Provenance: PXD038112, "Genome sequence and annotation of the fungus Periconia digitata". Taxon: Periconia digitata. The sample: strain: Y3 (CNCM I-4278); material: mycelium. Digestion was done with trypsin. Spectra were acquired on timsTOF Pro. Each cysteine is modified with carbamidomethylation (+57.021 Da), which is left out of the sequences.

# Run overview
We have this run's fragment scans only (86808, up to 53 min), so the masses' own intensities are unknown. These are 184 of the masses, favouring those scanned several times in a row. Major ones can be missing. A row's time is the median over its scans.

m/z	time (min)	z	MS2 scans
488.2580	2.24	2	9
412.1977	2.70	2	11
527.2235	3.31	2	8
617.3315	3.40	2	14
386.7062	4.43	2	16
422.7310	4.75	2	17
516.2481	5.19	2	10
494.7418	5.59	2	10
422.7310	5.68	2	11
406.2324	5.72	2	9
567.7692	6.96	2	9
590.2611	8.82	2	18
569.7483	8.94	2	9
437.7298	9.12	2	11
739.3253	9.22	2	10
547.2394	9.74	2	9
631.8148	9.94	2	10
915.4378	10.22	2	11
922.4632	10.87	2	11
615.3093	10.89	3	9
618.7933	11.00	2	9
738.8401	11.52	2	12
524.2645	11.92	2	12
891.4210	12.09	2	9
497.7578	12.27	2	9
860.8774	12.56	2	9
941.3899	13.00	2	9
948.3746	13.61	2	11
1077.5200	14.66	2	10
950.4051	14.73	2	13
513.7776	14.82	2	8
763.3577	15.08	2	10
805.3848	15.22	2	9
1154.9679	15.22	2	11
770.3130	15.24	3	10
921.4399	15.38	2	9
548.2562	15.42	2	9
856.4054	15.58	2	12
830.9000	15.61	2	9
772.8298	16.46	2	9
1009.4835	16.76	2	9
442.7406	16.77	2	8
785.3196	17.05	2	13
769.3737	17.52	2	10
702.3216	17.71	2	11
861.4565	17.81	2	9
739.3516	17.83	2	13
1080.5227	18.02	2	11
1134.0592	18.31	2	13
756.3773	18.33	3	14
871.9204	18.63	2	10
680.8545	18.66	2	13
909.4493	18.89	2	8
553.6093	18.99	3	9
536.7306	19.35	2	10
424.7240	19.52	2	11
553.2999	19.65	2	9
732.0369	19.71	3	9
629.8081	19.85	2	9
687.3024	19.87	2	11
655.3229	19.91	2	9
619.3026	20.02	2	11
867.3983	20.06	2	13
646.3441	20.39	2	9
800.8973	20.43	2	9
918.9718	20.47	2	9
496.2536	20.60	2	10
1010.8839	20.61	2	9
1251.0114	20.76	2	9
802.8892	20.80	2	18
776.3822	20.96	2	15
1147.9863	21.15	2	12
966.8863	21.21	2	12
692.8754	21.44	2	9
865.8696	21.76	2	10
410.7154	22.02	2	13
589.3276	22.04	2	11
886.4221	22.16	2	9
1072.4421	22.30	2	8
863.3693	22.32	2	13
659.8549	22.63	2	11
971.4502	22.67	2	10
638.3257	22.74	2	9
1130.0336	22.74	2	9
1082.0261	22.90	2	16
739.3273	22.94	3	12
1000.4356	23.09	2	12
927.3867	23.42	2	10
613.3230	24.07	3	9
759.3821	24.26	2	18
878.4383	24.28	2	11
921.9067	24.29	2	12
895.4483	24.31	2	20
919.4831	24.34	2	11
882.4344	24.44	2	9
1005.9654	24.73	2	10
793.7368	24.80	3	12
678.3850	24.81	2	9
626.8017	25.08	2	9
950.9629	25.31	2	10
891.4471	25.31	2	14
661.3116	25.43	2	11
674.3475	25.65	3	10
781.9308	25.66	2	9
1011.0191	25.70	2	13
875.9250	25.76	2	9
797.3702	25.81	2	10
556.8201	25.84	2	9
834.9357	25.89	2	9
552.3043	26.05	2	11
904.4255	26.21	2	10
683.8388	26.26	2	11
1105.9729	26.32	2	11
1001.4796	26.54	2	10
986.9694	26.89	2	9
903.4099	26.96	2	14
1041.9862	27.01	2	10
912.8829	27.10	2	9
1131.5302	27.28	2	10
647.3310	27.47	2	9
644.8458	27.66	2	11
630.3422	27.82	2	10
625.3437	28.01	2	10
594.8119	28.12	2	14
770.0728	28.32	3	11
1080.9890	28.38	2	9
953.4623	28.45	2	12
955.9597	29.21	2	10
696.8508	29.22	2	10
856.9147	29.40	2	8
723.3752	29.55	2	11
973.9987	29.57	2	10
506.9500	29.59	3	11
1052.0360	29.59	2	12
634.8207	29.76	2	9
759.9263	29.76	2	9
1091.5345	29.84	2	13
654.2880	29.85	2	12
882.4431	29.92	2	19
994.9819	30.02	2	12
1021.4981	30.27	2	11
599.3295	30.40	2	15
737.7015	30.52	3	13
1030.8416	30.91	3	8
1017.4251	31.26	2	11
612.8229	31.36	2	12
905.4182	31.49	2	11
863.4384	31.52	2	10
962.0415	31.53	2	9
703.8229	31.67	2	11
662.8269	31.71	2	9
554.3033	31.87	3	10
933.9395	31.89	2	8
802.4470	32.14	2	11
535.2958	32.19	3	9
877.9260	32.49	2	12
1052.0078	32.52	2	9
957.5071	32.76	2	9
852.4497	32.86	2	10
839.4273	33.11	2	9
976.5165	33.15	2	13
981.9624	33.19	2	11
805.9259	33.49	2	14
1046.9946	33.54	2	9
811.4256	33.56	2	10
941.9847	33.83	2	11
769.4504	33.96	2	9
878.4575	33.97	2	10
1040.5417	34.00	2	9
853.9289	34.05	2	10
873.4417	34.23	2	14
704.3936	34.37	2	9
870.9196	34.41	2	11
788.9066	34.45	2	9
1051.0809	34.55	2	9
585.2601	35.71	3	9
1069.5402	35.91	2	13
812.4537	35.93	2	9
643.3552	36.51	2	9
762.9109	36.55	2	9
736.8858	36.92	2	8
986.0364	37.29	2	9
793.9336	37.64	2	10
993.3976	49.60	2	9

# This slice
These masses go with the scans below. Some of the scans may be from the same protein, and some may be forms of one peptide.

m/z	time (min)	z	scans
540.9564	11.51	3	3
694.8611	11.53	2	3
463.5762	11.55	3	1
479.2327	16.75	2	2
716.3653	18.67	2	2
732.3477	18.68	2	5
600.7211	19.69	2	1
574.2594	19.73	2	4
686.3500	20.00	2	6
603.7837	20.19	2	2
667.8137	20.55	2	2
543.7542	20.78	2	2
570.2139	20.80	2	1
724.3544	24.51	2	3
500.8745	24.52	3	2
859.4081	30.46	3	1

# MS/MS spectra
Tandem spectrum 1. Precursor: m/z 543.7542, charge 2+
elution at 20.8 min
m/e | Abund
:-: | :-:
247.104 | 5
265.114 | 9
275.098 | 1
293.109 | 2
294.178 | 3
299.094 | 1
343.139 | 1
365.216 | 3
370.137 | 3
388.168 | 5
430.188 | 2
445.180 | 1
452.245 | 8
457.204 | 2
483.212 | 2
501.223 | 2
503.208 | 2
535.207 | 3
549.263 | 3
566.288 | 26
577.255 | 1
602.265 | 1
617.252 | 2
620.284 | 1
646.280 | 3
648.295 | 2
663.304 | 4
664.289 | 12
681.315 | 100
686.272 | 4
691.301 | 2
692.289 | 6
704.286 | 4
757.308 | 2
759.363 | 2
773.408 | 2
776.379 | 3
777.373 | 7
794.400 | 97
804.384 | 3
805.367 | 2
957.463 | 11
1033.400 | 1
Ions assigned:
- a2, 265.114
- b2-18, 275.098
- b2, 293.109
- y2, 294.178
- y3, 365.216
- int LDNS, 430.188
- y4, 452.245
- b4-18, 503.208
- y5-17, 549.263
- y5, 566.288
- b5-18, 617.252
- y6-18, 663.304
- y6-17, 664.289
- y6, 681.315
- b6-18, 704.286
- y7-18, 776.379
- y7-17, 777.373
- y7, 794.400
- y8, 957.463
First choice: EYLDNSAFK (0.99)
Protein: Mitochondrial glyco protein (PDIGIT_LOCUS12127, A0A9W4XSG3)

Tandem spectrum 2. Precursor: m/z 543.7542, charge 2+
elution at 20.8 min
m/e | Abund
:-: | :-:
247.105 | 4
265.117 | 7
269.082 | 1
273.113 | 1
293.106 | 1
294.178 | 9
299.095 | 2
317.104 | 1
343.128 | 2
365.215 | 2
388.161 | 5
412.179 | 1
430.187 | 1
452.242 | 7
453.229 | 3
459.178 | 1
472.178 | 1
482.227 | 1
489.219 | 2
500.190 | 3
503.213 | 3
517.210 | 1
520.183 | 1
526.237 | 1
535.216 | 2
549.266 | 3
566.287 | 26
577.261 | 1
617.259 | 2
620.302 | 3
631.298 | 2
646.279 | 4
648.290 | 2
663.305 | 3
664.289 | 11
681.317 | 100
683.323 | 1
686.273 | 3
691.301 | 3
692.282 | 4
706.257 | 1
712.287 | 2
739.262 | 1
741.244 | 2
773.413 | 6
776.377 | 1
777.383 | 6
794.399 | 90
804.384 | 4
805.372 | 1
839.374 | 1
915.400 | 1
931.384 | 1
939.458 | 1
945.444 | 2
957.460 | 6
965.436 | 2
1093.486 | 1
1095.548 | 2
Same precursor as scan 1 and at about the same time. Shared peaks include that scan's b2, y2, y3, y4, y5, y6, y7 and y8.
Ions assigned:
- a2, 265.117
- b2, 293.106
- y2, 294.178
- int DNS-18, 299.095
- int DNS, 317.104
- y3, 365.215
- int LDNS, 430.187
- y4, 452.242
- b4-18, 503.213
- y5-17, 549.266
- y5, 566.287
- b5-18, 617.259
- y6-18, 663.305
- y6-17, 664.289
- y6, 681.317
- y7-18, 776.377
- y7, 794.399
- y8-18, 939.458
- y8, 957.460
First choice: EYLDNSAFK (0.99)
Protein: Mitochondrial glyco protein (PDIGIT_LOCUS12127, A0A9W4XSG3)

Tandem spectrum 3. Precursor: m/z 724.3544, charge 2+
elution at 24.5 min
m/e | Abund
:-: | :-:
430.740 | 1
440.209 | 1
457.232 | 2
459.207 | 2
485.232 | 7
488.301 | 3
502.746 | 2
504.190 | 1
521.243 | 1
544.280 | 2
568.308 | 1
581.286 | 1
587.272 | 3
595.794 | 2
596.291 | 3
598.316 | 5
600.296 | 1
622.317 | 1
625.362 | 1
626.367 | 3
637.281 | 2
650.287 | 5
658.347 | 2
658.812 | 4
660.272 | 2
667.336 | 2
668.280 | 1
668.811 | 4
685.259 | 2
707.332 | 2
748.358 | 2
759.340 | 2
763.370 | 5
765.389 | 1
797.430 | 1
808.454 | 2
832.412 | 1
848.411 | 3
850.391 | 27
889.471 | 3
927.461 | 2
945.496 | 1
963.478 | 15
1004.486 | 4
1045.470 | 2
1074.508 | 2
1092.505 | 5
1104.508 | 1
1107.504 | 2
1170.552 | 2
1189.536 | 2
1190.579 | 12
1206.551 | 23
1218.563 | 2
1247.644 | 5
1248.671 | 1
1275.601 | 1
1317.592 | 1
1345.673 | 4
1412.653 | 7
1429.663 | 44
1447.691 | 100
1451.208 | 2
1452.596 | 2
Ions assigned:
- b4, 485.232
- y4, 521.243
- b5-17, 581.286
- b5, 598.316
- y5, 650.287
- y11-18^2, 658.812
- b6-18, 667.336
- y6, 763.370
- y7, 850.391
- b8, 927.461
- y8, 963.478
- y9-18, 1074.508
- y9, 1092.505
- b10, 1170.552
- y10-17, 1189.536
- y10, 1206.551
- y11-17, 1317.592
- parent, 1447.691
First choice: LQNEISLEQDMK (0.99)
Protein: Mitochondrial glyco protein (PDIGIT_LOCUS12127, A0A9W4XSG3)

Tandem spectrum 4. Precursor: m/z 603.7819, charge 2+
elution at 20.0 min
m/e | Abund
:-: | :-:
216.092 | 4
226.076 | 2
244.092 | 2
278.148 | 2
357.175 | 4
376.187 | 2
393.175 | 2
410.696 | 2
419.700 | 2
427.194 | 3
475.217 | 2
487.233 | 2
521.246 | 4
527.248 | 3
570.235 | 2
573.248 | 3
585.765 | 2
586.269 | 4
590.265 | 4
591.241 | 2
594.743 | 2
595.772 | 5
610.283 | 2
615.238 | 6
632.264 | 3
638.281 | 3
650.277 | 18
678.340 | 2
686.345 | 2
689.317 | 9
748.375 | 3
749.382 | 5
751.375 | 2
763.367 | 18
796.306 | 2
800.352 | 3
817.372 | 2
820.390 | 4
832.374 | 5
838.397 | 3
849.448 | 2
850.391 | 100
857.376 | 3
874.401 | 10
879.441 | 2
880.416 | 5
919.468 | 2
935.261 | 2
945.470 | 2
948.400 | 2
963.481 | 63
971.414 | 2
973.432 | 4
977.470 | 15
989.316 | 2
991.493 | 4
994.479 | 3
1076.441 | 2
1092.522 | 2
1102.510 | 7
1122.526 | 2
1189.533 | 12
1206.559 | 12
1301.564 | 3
Relative to scan 3, this peptide measures about 241.15 Da lighter. Recurring here: scan 3's y4, y5, y6, y7, y8 and y9. Moved by the same mass: scan 3's b4 to 244.092 (b2 here), b5 to 357.175 (b3 here).
Ions assigned:
- b2, 244.092
- y2, 278.148
- b3, 357.175
- y3, 393.175
- y4, 521.246
- y5-18, 632.264
- y5, 650.277
- b6, 686.345
- y6, 763.367
- y7-18, 832.374
- y7, 850.391
- y8-18, 945.470
- y8, 963.481
- y9, 1092.522
- parent, 1206.559
First choice: NEISLEQDMK (0.99)
Protein: Mitochondrial glyco protein (PDIGIT_LOCUS12127, A0A9W4XSG3)

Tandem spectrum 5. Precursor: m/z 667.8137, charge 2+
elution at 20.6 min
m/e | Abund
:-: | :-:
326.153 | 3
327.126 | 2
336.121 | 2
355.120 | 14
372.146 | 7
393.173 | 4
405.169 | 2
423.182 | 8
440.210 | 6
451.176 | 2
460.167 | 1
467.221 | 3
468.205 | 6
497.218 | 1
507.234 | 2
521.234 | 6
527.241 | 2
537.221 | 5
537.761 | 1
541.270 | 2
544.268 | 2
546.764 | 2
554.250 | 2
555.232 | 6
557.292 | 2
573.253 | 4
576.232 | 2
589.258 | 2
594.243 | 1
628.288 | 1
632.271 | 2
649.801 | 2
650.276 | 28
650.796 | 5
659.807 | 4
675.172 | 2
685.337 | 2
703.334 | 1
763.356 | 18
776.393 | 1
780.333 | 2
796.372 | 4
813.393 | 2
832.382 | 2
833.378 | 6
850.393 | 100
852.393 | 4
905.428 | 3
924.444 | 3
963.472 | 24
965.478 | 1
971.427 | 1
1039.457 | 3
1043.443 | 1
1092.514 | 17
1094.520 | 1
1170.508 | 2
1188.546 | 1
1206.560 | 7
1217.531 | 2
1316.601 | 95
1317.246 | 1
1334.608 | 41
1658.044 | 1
Relative to scan 3, this peptide measures about 113.08 Da lighter. The peaks in common include scan 3's y4, y5, y6, y7, y8, y9 and y10. Shifted by that mass: scan 3's b4 to 372.146 (b3 here).
Ions assigned:
- b3-17, 355.120
- b3, 372.146
- y3, 393.173
- b4-18, 467.221
- b4-17, 468.205
- y4, 521.234
- y9-18^2, 537.761
- y9^2, 546.764
- b5-18, 554.250
- b5-17, 555.232
- y5-18, 632.271
- y5, 650.276
- b6, 685.337
- y6, 763.356
- b7-18, 796.372
- y7-18, 832.382
- y7-17, 833.378
- y7, 850.393
- b8-18, 924.444
- y8, 963.472
- b9-18, 1039.457
- y9, 1092.514
- b10-18, 1170.508
- y10-18, 1188.546
- y10, 1206.560
- parent, 1334.608
First choice: QNEISLEQDMK (0.99)
Protein: Mitochondrial glyco protein (PDIGIT_LOCUS12127, A0A9W4XSG3)

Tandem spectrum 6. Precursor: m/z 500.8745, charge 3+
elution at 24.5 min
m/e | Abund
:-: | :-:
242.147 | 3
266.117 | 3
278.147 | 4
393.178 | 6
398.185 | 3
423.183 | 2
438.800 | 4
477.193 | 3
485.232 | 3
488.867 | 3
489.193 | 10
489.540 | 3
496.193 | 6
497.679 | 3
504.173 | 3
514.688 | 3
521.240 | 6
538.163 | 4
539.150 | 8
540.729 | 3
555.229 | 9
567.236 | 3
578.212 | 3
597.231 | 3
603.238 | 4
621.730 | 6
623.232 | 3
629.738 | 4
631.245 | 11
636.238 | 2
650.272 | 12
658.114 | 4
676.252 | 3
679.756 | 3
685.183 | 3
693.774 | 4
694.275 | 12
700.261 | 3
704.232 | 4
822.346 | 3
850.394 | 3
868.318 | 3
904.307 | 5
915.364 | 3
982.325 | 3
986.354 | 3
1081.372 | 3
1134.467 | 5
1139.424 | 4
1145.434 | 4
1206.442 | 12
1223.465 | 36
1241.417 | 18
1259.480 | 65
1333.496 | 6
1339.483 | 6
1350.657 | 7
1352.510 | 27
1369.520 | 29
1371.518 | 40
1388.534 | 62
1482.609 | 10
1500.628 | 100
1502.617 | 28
Compared with scan 3, the neutral mass is about 52.91 Da heavier. The peaks in common include scan 3's y4, y5 and y7. Moved by the same mass: scan 3's b10 to 1223.465, y9 to 1145.434, y10 to 1259.480.
Ions assigned:
- b2, 242.147
- y3, 393.178
- int EQDM, 504.173
- y4, 521.240
- y10-17^2, 621.730
- y5, 650.272
- y11^2, 694.275
- y7, 850.394
- y9, 1145.434
- b10-17, 1206.442
- b10, 1223.465
- y10, 1259.480
- y11-18, 1369.520
First choice: LQNEISLEQDMK and an iron(III) ion in place of three protons (+52.911 Da), position not fixed by the fragments (0.90)
Protein: Mitochondrial glyco protein (PDIGIT_LOCUS12127, A0A9W4XSG3)

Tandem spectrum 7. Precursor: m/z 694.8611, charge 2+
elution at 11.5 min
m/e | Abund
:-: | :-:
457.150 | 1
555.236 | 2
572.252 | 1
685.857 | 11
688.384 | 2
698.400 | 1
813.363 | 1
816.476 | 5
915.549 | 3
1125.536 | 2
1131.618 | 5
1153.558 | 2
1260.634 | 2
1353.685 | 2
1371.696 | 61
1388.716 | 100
Ions assigned:
- b4-17, 457.150
- b5-18, 555.236
- parent-18^2, 685.857
- y6, 688.384
- b7-17, 813.363
- y7, 816.476
- y8, 915.549
- y10, 1131.618
- b10-18, 1153.558
First choice: QESEVKEELVAK (0.90)
Protein: Mitochondrial glyco protein (PDIGIT_LOCUS12127, A0A9W4XSG3)

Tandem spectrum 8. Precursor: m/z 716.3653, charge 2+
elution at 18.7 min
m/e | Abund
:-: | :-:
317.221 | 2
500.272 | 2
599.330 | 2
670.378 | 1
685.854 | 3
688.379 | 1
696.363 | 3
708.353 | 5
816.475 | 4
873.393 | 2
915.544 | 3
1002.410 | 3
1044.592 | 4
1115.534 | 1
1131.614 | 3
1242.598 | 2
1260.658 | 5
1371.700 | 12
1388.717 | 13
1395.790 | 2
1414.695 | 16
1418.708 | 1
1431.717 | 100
Ions assigned:
- y3, 317.221
- y6-18, 670.378
- y6, 688.379
- y7, 816.475
- b7, 873.393
- y8, 915.544
- b8, 1002.410
- y9, 1044.592
- b9, 1115.534
- y10, 1131.614
- y11, 1260.658
- parent, 1431.717
First choice: [Carbamyl]-QESEVKEELVAK (0.40) / something unlisted (0.60)
Protein: Mitochondrial glyco protein (PDIGIT_LOCUS12127, A0A9W4XSG3), if the peptide is right

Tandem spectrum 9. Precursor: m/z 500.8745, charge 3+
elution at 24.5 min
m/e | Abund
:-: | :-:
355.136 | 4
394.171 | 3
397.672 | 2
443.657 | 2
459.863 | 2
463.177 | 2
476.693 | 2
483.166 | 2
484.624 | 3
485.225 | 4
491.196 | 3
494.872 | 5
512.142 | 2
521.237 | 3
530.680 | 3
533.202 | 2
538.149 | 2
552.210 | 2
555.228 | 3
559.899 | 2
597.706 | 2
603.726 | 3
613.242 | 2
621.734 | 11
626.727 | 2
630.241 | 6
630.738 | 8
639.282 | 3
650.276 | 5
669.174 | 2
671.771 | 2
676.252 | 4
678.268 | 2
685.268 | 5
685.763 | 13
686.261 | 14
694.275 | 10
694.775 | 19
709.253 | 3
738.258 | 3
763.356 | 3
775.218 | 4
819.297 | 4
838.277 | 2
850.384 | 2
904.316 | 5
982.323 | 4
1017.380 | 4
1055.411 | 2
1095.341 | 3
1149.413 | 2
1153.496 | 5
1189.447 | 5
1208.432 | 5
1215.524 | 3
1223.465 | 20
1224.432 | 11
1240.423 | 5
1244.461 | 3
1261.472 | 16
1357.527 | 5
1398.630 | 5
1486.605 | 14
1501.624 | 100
Same precursor as scan 6 and at about the same time. Recurring here: that scan's b10, y4, y5, y7 and y11^2.
Ions assigned:
- y11^3, 463.177
- parent-18^3, 494.872
- y4, 521.237
- b4, 538.149
- y10-17^2, 621.734
- y10^2, 630.241
- y10^2 13C, 630.738
- y5, 650.276
- y11-18^2, 685.268
- y11-17^2, 685.763
- y11-17^2 13C, 686.261
- y11^2, 694.275
- b6, 738.258
- y6, 763.356
- y7, 850.384
- b10, 1223.465
First choice: LQNEISLEQDMK, carrying an iron(III) ion in place of three protons (+52.911 Da) at an undetermined site (0.90)
Protein: Mitochondrial glyco protein (PDIGIT_LOCUS12127, A0A9W4XSG3)

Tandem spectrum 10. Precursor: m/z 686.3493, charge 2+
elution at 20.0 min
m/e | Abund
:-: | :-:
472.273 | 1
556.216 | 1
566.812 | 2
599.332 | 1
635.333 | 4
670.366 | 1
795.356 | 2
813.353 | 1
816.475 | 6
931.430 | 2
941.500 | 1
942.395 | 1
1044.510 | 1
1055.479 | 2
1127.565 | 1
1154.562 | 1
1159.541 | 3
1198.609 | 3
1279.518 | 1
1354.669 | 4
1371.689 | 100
Ions assigned:
- b5, 556.216
- y6-18, 670.366
- b7, 813.353
- y7, 816.475
- b8, 942.395
- b9, 1055.479
- parent, 1371.689
First choice: [Gln->pyro-Glu]-QESEVKEELVAK (0.90)
Protein: Mitochondrial glyco protein (PDIGIT_LOCUS12127, A0A9W4XSG3)

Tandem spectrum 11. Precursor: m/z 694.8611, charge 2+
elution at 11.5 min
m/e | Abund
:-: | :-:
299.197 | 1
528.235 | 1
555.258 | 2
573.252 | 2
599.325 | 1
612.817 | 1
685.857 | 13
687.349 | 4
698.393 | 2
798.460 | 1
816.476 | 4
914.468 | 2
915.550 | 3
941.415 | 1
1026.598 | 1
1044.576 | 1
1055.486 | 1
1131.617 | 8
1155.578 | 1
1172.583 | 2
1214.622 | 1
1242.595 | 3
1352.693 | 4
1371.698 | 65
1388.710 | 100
Same precursor as scan 7 and at about the same time. Recurring here: that scan's y7, y8 and y10.
Ions assigned:
- b9-17^2, 528.235
- b5, 573.252
- b11-18^2, 612.817
- parent-18^2, 685.857
- y7-18, 798.460
- y7, 816.476
- y8, 915.550
- b8-18, 941.415
- y9-18, 1026.598
- y9, 1044.576
- b9-17, 1055.486
- y10, 1131.617
- a11, 1214.622
- b11, 1242.595
- parent, 1388.710
First choice: QESEVKEELVAK (0.90)
Protein: Mitochondrial glyco protein (PDIGIT_LOCUS12127, A0A9W4XSG3)

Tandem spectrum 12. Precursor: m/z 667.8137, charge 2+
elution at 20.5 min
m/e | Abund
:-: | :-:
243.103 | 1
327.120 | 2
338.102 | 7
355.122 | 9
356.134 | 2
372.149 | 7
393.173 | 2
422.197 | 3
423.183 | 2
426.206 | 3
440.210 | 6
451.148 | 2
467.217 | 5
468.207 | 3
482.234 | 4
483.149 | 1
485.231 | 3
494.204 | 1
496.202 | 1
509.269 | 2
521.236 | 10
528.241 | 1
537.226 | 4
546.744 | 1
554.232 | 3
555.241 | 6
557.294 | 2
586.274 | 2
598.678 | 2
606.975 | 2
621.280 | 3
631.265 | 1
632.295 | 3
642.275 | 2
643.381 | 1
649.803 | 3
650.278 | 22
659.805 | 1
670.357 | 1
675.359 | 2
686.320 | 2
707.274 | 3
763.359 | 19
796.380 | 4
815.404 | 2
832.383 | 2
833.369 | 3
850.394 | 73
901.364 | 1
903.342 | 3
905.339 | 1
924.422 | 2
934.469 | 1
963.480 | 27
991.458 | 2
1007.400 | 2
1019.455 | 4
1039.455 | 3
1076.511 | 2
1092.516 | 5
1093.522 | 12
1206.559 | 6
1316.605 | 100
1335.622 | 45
The same precursor as scan 5 and at about the same time. The peaks in common include scan 5's y3, y4, y5, y6, y7, y8, y9 and y10.
Ions assigned:
- b3-17, 355.122
- b3, 372.149
- y3, 393.173
- b4-18, 467.217
- b4-17, 468.207
- b4, 485.231
- y4, 521.236
- b5-17, 555.241
- y5, 650.278
- y6, 763.359
- b7-18, 796.380
- y7-18, 832.383
- y7-17, 833.369
- y7, 850.394
- y8, 963.480
- b9-18, 1039.455
- y9, 1092.516
- y10, 1206.559
First choice: QNEISLEQDMK (0.99)
Protein: Mitochondrial glyco protein (PDIGIT_LOCUS12127, A0A9W4XSG3)

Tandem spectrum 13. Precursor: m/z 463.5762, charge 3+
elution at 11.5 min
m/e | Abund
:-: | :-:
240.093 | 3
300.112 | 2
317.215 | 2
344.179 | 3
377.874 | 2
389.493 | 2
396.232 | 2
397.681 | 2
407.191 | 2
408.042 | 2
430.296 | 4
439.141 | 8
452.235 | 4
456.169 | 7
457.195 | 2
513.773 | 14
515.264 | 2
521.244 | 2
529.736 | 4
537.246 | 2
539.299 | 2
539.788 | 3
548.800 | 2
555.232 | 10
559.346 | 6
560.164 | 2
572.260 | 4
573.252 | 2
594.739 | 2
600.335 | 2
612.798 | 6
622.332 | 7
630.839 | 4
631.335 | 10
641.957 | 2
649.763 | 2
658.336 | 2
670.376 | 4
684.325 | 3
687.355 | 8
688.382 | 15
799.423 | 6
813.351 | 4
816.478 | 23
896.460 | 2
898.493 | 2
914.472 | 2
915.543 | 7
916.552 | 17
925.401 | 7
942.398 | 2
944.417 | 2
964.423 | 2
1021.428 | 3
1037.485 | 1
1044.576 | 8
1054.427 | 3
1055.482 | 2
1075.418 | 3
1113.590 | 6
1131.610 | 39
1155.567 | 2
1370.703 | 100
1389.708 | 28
The same neutral mass as scan 7, at another charge and at about the same time. Shared peaks include scan 7's y6, y7, y8 and y10.
Ions assigned:
- b2-18, 240.093
- y3, 317.215
- y10^3, 377.874
- b7-17^2, 407.191
- y4, 430.296
- b4-18, 456.169
- b5-18, 555.232
- y5, 559.346
- b5, 573.252
- b11-18^2, 612.798
- y11-17^2, 622.332
- y11^2, 630.839
- y6-18, 670.376
- b6-17, 684.325
- y6, 688.382
- b7-17, 813.351
- y7, 816.478
- y8, 915.543
- b8-17, 942.398
- y9, 1044.576
- b9-17, 1055.482
- y10-18, 1113.590
- y10, 1131.610
First choice: QESEVKEELVAK (0.99)
Protein: Mitochondrial glyco protein (PDIGIT_LOCUS12127, A0A9W4XSG3)

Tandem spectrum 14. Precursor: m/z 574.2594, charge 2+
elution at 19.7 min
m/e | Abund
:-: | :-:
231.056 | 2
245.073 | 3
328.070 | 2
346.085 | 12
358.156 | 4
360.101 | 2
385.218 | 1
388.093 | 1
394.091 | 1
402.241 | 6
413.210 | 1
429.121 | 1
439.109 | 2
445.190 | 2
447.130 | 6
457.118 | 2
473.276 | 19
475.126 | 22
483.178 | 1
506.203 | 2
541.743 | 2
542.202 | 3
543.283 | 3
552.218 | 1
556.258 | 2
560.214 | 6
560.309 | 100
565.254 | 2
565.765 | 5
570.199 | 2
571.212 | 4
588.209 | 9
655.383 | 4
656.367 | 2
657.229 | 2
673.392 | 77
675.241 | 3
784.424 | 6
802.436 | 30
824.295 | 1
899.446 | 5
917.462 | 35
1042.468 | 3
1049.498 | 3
Ions assigned:
- b2, 231.056
- int DE, 245.073
- b3, 346.085
- int DEL, 358.156
- int DDE, 360.101
- y3-17, 385.218
- y3, 402.241
- int DELS, 445.190
- a4, 447.130
- b4-18, 457.118
- y4, 473.276
- b4, 475.126
- y5-17, 543.283
- a5, 560.214
- y5, 560.309
- parent-18^2, 565.254
- b5-18, 570.199
- b5, 588.209
- y6-18, 655.383
- y6-17, 656.367
- b6-18, 657.229
- y6, 673.392
- b6, 675.241
- y7-18, 784.424
- y7, 802.436
- y8-18, 899.446
- y8, 917.462
First choice: DDDELSANIR (0.99)
Protein: Mitochondrial glyco protein (PDIGIT_LOCUS12127, A0A9W4XSG3)

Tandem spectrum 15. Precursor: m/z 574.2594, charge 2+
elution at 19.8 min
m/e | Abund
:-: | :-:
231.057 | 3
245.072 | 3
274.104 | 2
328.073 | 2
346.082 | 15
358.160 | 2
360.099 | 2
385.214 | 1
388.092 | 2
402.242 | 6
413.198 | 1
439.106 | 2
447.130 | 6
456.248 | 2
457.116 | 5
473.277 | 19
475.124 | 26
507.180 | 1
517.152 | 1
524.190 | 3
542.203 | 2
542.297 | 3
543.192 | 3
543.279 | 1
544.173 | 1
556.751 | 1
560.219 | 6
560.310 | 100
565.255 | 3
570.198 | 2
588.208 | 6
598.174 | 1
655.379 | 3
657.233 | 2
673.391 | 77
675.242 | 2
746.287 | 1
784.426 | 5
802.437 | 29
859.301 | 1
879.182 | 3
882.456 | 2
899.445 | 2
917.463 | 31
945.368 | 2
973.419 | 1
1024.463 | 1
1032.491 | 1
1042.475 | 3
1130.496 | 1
Same precursor as scan 14 and at about the same time. Shared peaks include that scan's b5, b6, y3, y4, y5, y6, y7 and y8.
Ions assigned:
- b2, 231.057
- b3-18, 328.073
- b3, 346.082
- int DEL, 358.160
- int DDE, 360.099
- y3-17, 385.214
- y3, 402.242
- a4, 447.130
- y4-17, 456.248
- b4-18, 457.116
- y4, 473.277
- b4, 475.124
- y5-18, 542.297
- y5-17, 543.279
- y5, 560.310
- parent-18^2, 565.255
- b5-18, 570.198
- b5, 588.208
- y6-18, 655.379
- b6-18, 657.233
- y6, 673.391
- b6, 675.242
- b7, 746.287
- y7-18, 784.426
- y7, 802.437
- y8-18, 899.445
- y8, 917.463
- b9, 973.419
- y9, 1032.491
First choice: DDDELSANIR (0.99)
Protein: Mitochondrial glyco protein (PDIGIT_LOCUS12127, A0A9W4XSG3)

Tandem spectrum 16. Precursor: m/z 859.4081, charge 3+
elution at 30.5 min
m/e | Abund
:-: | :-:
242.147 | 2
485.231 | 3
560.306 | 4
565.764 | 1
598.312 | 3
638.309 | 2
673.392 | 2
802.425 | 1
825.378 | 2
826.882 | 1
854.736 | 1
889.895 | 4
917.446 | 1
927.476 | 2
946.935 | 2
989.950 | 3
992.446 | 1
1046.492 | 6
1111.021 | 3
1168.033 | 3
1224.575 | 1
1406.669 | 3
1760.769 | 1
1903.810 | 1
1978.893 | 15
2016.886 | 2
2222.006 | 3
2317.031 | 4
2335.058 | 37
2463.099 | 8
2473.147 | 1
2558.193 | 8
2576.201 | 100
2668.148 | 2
Against scan 3, the neutral mass is about 1128.51 Da heavier. The peaks in common include scan 3's b4, b5 and b8. Shifted by that mass: scan 3's y7 to 1978.893 (y17 here), y10 to 2335.058 (y20 here).
Ions assigned:
- b2, 242.147
- b4, 485.231
- y5, 560.306
- b5, 598.312
- y11^2, 638.309
- y6, 673.392
- y7, 802.425
- y14^2, 825.378
- y15^2, 889.895
- y8, 917.446
- b8, 927.476
- y17^2, 989.950
- y18^2, 1046.492
- y19^2, 1111.021
- y20^2, 1168.033
- y12, 1406.669
- y15-18, 1760.769
- b16, 1903.810
- y17, 1978.893
- b17, 2016.886
- y20-18, 2317.031
- y20, 2335.058
- y21, 2463.099
- parent, 2576.201
First choice: LQNEISLEQDMKDDDELSANIR (0.99)
Protein: Mitochondrial glyco protein (PDIGIT_LOCUS12127, A0A9W4XSG3)

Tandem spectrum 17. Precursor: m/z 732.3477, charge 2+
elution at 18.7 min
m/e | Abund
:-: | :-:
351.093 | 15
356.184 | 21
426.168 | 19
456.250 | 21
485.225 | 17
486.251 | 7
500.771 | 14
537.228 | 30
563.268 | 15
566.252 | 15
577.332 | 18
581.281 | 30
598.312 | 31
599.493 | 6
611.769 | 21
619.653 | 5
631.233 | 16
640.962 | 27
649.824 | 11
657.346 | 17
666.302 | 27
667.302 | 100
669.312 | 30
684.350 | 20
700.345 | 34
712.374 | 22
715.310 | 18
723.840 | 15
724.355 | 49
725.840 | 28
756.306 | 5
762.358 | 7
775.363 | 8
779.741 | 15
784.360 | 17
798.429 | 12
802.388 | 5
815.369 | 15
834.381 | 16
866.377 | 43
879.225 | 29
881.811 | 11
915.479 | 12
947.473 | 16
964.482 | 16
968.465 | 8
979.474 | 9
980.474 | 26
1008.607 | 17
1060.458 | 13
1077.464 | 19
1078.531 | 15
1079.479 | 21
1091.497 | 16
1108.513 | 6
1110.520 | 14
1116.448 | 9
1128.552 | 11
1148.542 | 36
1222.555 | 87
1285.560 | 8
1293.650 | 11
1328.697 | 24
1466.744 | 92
Against scan 3, this peptide measures about 15.99 Da heavier. Recurring here: scan 3's b4 and b5. Shifted by that mass: scan 3's y4 to 537.228, y7 to 866.377, y8 to 979.474, y9 to 1108.513, y10 to 1222.555.
Ions assigned:
- b3, 356.184
- b4, 485.225
- y4, 537.228
- b5-17, 581.281
- b5, 598.312
- y10^2, 611.769
- y11-17^2, 667.302
- parent-17^2, 723.840
- b7, 798.429
- y7-64, 802.388
- y7, 866.377
- y8, 979.474
- y9-17, 1091.497
- y9, 1108.513
- y10, 1222.555
First choice: LQNEISLEQDM[Oxidation]K (0.99)
Protein: Mitochondrial glyco protein (PDIGIT_LOCUS12127, A0A9W4XSG3)

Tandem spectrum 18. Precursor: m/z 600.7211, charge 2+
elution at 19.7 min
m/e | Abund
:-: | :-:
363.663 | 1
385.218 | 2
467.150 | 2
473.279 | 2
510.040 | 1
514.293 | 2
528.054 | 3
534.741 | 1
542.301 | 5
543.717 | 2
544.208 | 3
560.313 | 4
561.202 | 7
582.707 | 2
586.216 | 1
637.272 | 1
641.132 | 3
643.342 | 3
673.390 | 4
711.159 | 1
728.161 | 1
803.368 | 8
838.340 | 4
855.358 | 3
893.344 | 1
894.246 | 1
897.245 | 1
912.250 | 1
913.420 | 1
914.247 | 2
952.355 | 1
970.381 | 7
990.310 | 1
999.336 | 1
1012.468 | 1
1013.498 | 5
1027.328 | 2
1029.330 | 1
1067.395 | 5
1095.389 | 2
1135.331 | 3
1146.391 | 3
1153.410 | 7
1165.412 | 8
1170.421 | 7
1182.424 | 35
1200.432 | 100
Relative to scan 14, this peptide measures about 52.92 Da heavier. Recurring here: scan 14's y4, y5 and y6. Shifted by that mass: that scan's b5 to 641.132, b6 to 728.161, y7 to 855.358, y8 to 970.381.
Ions assigned:
- y3-17, 385.218
- y4, 473.279
- b4-18, 510.040
- y5-18, 542.301
- y5, 560.313
- b5, 641.132
- y6, 673.390
- b6, 728.161
- y7-17, 838.340
- y7, 855.358
- y8-18, 952.355
- y8, 970.381
- y9-18, 1067.395
- parent, 1200.432
First choice: DDDELSANIR with an iron(III) ion in place of three protons (+52.911 Da) (unlocalised) (0.90)
Protein: Mitochondrial glyco protein (PDIGIT_LOCUS12127, A0A9W4XSG3)

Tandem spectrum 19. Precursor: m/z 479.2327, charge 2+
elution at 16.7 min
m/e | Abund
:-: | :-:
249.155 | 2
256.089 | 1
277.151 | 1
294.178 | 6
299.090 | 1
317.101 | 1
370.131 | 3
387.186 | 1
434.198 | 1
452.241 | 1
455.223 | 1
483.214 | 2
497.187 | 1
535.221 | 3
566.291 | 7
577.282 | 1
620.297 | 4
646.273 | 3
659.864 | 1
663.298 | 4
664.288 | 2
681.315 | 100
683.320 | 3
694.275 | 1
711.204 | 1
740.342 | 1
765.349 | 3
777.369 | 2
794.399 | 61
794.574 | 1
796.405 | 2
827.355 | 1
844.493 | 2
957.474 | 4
Compared with scan 1, this peptide measures about 129.04 Da lighter. Recurring here: that scan's y2, y4, y5, y6 and y7.
Ions assigned:
- a2, 249.155
- b2, 277.151
- y2, 294.178
- y4, 452.241
- y5, 566.291
- b6-18, 646.273
- y6-18, 663.298
- b6, 664.288
- y6, 681.315
- y7-17, 777.369
- y7, 794.399
First choice: YLDNSAFK (0.98)
Protein: Mitochondrial glyco protein (PDIGIT_LOCUS12127, A0A9W4XSG3)

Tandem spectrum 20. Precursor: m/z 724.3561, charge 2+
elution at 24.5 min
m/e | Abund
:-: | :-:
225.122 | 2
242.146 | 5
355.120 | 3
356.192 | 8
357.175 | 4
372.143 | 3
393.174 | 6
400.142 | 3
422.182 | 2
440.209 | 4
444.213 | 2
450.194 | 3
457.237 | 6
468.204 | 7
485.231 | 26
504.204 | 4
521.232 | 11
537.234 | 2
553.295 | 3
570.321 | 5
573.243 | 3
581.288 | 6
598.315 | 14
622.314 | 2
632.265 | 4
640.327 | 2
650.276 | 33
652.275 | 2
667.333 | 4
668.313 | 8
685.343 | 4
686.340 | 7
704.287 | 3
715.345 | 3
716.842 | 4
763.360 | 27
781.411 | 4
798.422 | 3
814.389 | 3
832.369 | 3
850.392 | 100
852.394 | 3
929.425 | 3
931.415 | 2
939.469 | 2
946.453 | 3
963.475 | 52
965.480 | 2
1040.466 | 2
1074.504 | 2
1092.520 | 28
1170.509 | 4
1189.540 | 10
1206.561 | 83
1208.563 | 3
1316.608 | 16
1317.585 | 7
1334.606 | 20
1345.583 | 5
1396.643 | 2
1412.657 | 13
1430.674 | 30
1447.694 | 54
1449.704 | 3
Same precursor as scan 3 and at about the same time. Shared peaks include scan 3's b5, y4, y5, y6, y7, y8, y9 and y10.
Ions assigned:
- b2-17, 225.122
- b2, 242.146
- b3, 356.192
- int NEI, 357.175
- y3, 393.174
- a4, 457.237
- b4-17, 468.204
- b4, 485.231
- y4-17, 504.204
- y4, 521.232
- a5, 570.321
- b5-17, 581.288
- b5, 598.315
- y5-18, 632.265
- y5, 650.276
- b6-18, 667.333
- b6-17, 668.313
- b6, 685.343
- parent-18^2, 715.345
- y6, 763.360
- b7-17, 781.411
- b7, 798.422
- y7-18, 832.369
- y7, 850.392
- y8-17, 946.453
- y8, 963.475
- y9-18, 1074.504
- y9, 1092.520
- y10-17, 1189.540
- y10, 1206.561
- y11-18, 1316.608
- y11-17, 1317.585
- y11, 1334.606
- parent, 1447.694
First choice: LQNEISLEQDMK (0.99)
Protein: Mitochondrial glyco protein (PDIGIT_LOCUS12127, A0A9W4XSG3)

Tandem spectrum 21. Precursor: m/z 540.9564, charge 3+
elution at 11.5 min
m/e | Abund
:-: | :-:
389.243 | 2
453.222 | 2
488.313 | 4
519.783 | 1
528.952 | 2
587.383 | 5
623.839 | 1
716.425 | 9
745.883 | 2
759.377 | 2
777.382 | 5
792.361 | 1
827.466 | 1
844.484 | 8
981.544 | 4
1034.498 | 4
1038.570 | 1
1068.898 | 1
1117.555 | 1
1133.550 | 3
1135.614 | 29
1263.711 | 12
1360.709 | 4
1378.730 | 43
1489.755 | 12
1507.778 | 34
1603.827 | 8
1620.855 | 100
Ions assigned:
- y3, 389.243
- b8^2, 453.222
- y4, 488.313
- y9^2, 519.783
- y5, 587.383
- y11-17^2, 623.839
- y6, 716.425
- y13-17^2, 745.883
- b7-18, 759.377
- b7, 777.382
- y7-17, 827.466
- y7, 844.484
- y8, 981.544
- b9, 1034.498
- y9, 1038.570
- b10, 1133.550
- y10, 1135.614
- y11, 1263.711
- y12-18, 1360.709
- y12, 1378.730
- y13-18, 1489.755
- y13, 1507.778
- parent, 1620.855
First choice: LEDKPGHQEVVLTR (0.99)
Protein: Mitochondrial glyco protein (PDIGIT_LOCUS12127, A0A9W4XSG3)

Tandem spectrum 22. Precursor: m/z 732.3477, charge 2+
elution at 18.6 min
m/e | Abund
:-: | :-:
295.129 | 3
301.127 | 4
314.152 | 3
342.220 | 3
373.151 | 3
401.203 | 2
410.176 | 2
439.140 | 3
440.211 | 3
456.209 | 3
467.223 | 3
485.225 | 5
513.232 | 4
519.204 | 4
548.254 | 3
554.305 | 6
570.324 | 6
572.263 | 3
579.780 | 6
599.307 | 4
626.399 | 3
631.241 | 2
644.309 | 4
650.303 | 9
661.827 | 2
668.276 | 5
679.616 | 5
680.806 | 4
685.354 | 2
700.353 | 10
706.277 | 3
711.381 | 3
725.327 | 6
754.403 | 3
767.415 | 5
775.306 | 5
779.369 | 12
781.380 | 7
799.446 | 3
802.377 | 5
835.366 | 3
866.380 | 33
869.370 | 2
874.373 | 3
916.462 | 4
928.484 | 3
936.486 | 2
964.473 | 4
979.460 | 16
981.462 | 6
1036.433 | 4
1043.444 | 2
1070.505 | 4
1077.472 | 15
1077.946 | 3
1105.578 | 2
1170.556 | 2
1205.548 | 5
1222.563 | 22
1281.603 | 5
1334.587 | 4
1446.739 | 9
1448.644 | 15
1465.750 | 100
Same precursor as scan 17 and at about the same time. Shared peaks include scan 17's y7, y8 and y10.
Ions assigned:
- b4-18, 467.223
- b6, 685.354
- parent-64^2, 700.353
- y6, 779.369
- y7, 866.380
- y8, 979.460
- b10, 1170.556
- y10-17, 1205.548
- y10, 1222.563
First choice: LQNEISLEQDM[Oxidation]K (0.90)
Protein: Mitochondrial glyco protein (PDIGIT_LOCUS12127, A0A9W4XSG3)

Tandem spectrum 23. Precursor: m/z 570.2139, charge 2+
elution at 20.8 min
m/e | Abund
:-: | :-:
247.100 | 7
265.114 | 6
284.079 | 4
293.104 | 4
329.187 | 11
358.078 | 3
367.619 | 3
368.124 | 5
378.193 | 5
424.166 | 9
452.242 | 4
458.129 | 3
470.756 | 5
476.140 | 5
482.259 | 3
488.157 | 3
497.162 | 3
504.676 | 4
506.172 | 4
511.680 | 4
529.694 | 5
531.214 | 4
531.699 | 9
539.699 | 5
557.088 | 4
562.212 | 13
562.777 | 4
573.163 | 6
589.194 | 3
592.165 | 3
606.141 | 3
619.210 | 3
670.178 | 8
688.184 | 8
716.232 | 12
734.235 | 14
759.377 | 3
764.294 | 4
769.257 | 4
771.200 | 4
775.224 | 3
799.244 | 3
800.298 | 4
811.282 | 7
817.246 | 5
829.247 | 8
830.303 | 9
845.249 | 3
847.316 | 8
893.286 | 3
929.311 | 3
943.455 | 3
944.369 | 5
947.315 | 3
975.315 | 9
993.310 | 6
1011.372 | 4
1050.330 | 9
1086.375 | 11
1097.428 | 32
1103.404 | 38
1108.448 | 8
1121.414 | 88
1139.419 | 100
Compared with scan 1, the neutral mass is about 52.92 Da heavier. Shared peaks include that scan's y4. Shifted by that mass: scan 1's y6 to 734.235, y7 to 847.316.
Ions assigned:
- a2, 265.114
- y6^2, 367.619
- y7^2, 424.166
- y4, 452.242
- b5-18, 670.178
- b5, 688.184
- y6-18, 716.232
- y6, 734.235
- b6, 775.224
- y7-17, 830.303
- y7, 847.316
- b8-18, 975.315
- b8, 993.310
- parent, 1139.419
First choice: EYLDNSAFK plus an iron(III) ion in place of three protons (+52.911 Da), site not determined (0.90)
Protein: Mitochondrial glyco protein (PDIGIT_LOCUS12127, A0A9W4XSG3)

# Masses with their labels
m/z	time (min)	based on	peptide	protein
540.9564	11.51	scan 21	LEDKPGHQEVVLTR	Mitochondrial glyco protein (A0A9W4XSG3)
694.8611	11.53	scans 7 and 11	QESEVKEELVAK	Mitochondrial glyco protein (A0A9W4XSG3)
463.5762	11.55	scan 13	QESEVKEELVAK	Mitochondrial glyco protein (A0A9W4XSG3)
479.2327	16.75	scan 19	YLDNSAFK	Mitochondrial glyco protein (A0A9W4XSG3)
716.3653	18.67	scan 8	[Carbamyl]-QESEVKEELVAK (only a guess)	Mitochondrial glyco protein (A0A9W4XSG3), if the peptide is right
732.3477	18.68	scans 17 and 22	LQNEISLEQDM[Oxidation]K	Mitochondrial glyco protein (A0A9W4XSG3)
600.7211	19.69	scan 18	DDDELSANIR, carrying an iron(III) ion in place of three protons (+52.911 Da) at an undetermined site	Mitochondrial glyco protein (A0A9W4XSG3)
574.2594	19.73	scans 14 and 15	DDDELSANIR	Mitochondrial glyco protein (A0A9W4XSG3)
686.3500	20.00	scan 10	[Gln->pyro-Glu]-QESEVKEELVAK	Mitochondrial glyco protein (A0A9W4XSG3)
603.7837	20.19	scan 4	NEISLEQDMK	Mitochondrial glyco protein (A0A9W4XSG3)
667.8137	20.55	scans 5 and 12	QNEISLEQDMK	Mitochondrial glyco protein (A0A9W4XSG3)
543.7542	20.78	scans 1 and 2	EYLDNSAFK	Mitochondrial glyco protein (A0A9W4XSG3)
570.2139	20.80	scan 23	EYLDNSAFK + an iron(III) ion in place of three protons (+52.911 Da) (site open)	Mitochondrial glyco protein (A0A9W4XSG3)
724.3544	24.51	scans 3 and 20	LQNEISLEQDMK	Mitochondrial glyco protein (A0A9W4XSG3)
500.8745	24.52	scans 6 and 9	LQNEISLEQDMK plus an iron(III) ion in place of three protons (+52.911 Da), site not determined	Mitochondrial glyco protein (A0A9W4XSG3)
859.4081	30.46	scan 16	LQNEISLEQDMKDDDELSANIR	Mitochondrial glyco protein (A0A9W4XSG3)

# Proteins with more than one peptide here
- Scans 1, 2, 3, 4, 5, 6, 7, 9, 10, 11, 12, 13, 14, 15, 16, 17, 18, 19, 20, 21, 22 and 23: 9 peptides of Mitochondrial glyco protein (PDIGIT_LOCUS12127, A0A9W4XSG3). These scans cover residues 58-114 of its 316 residues. Scan 8 may belong here too.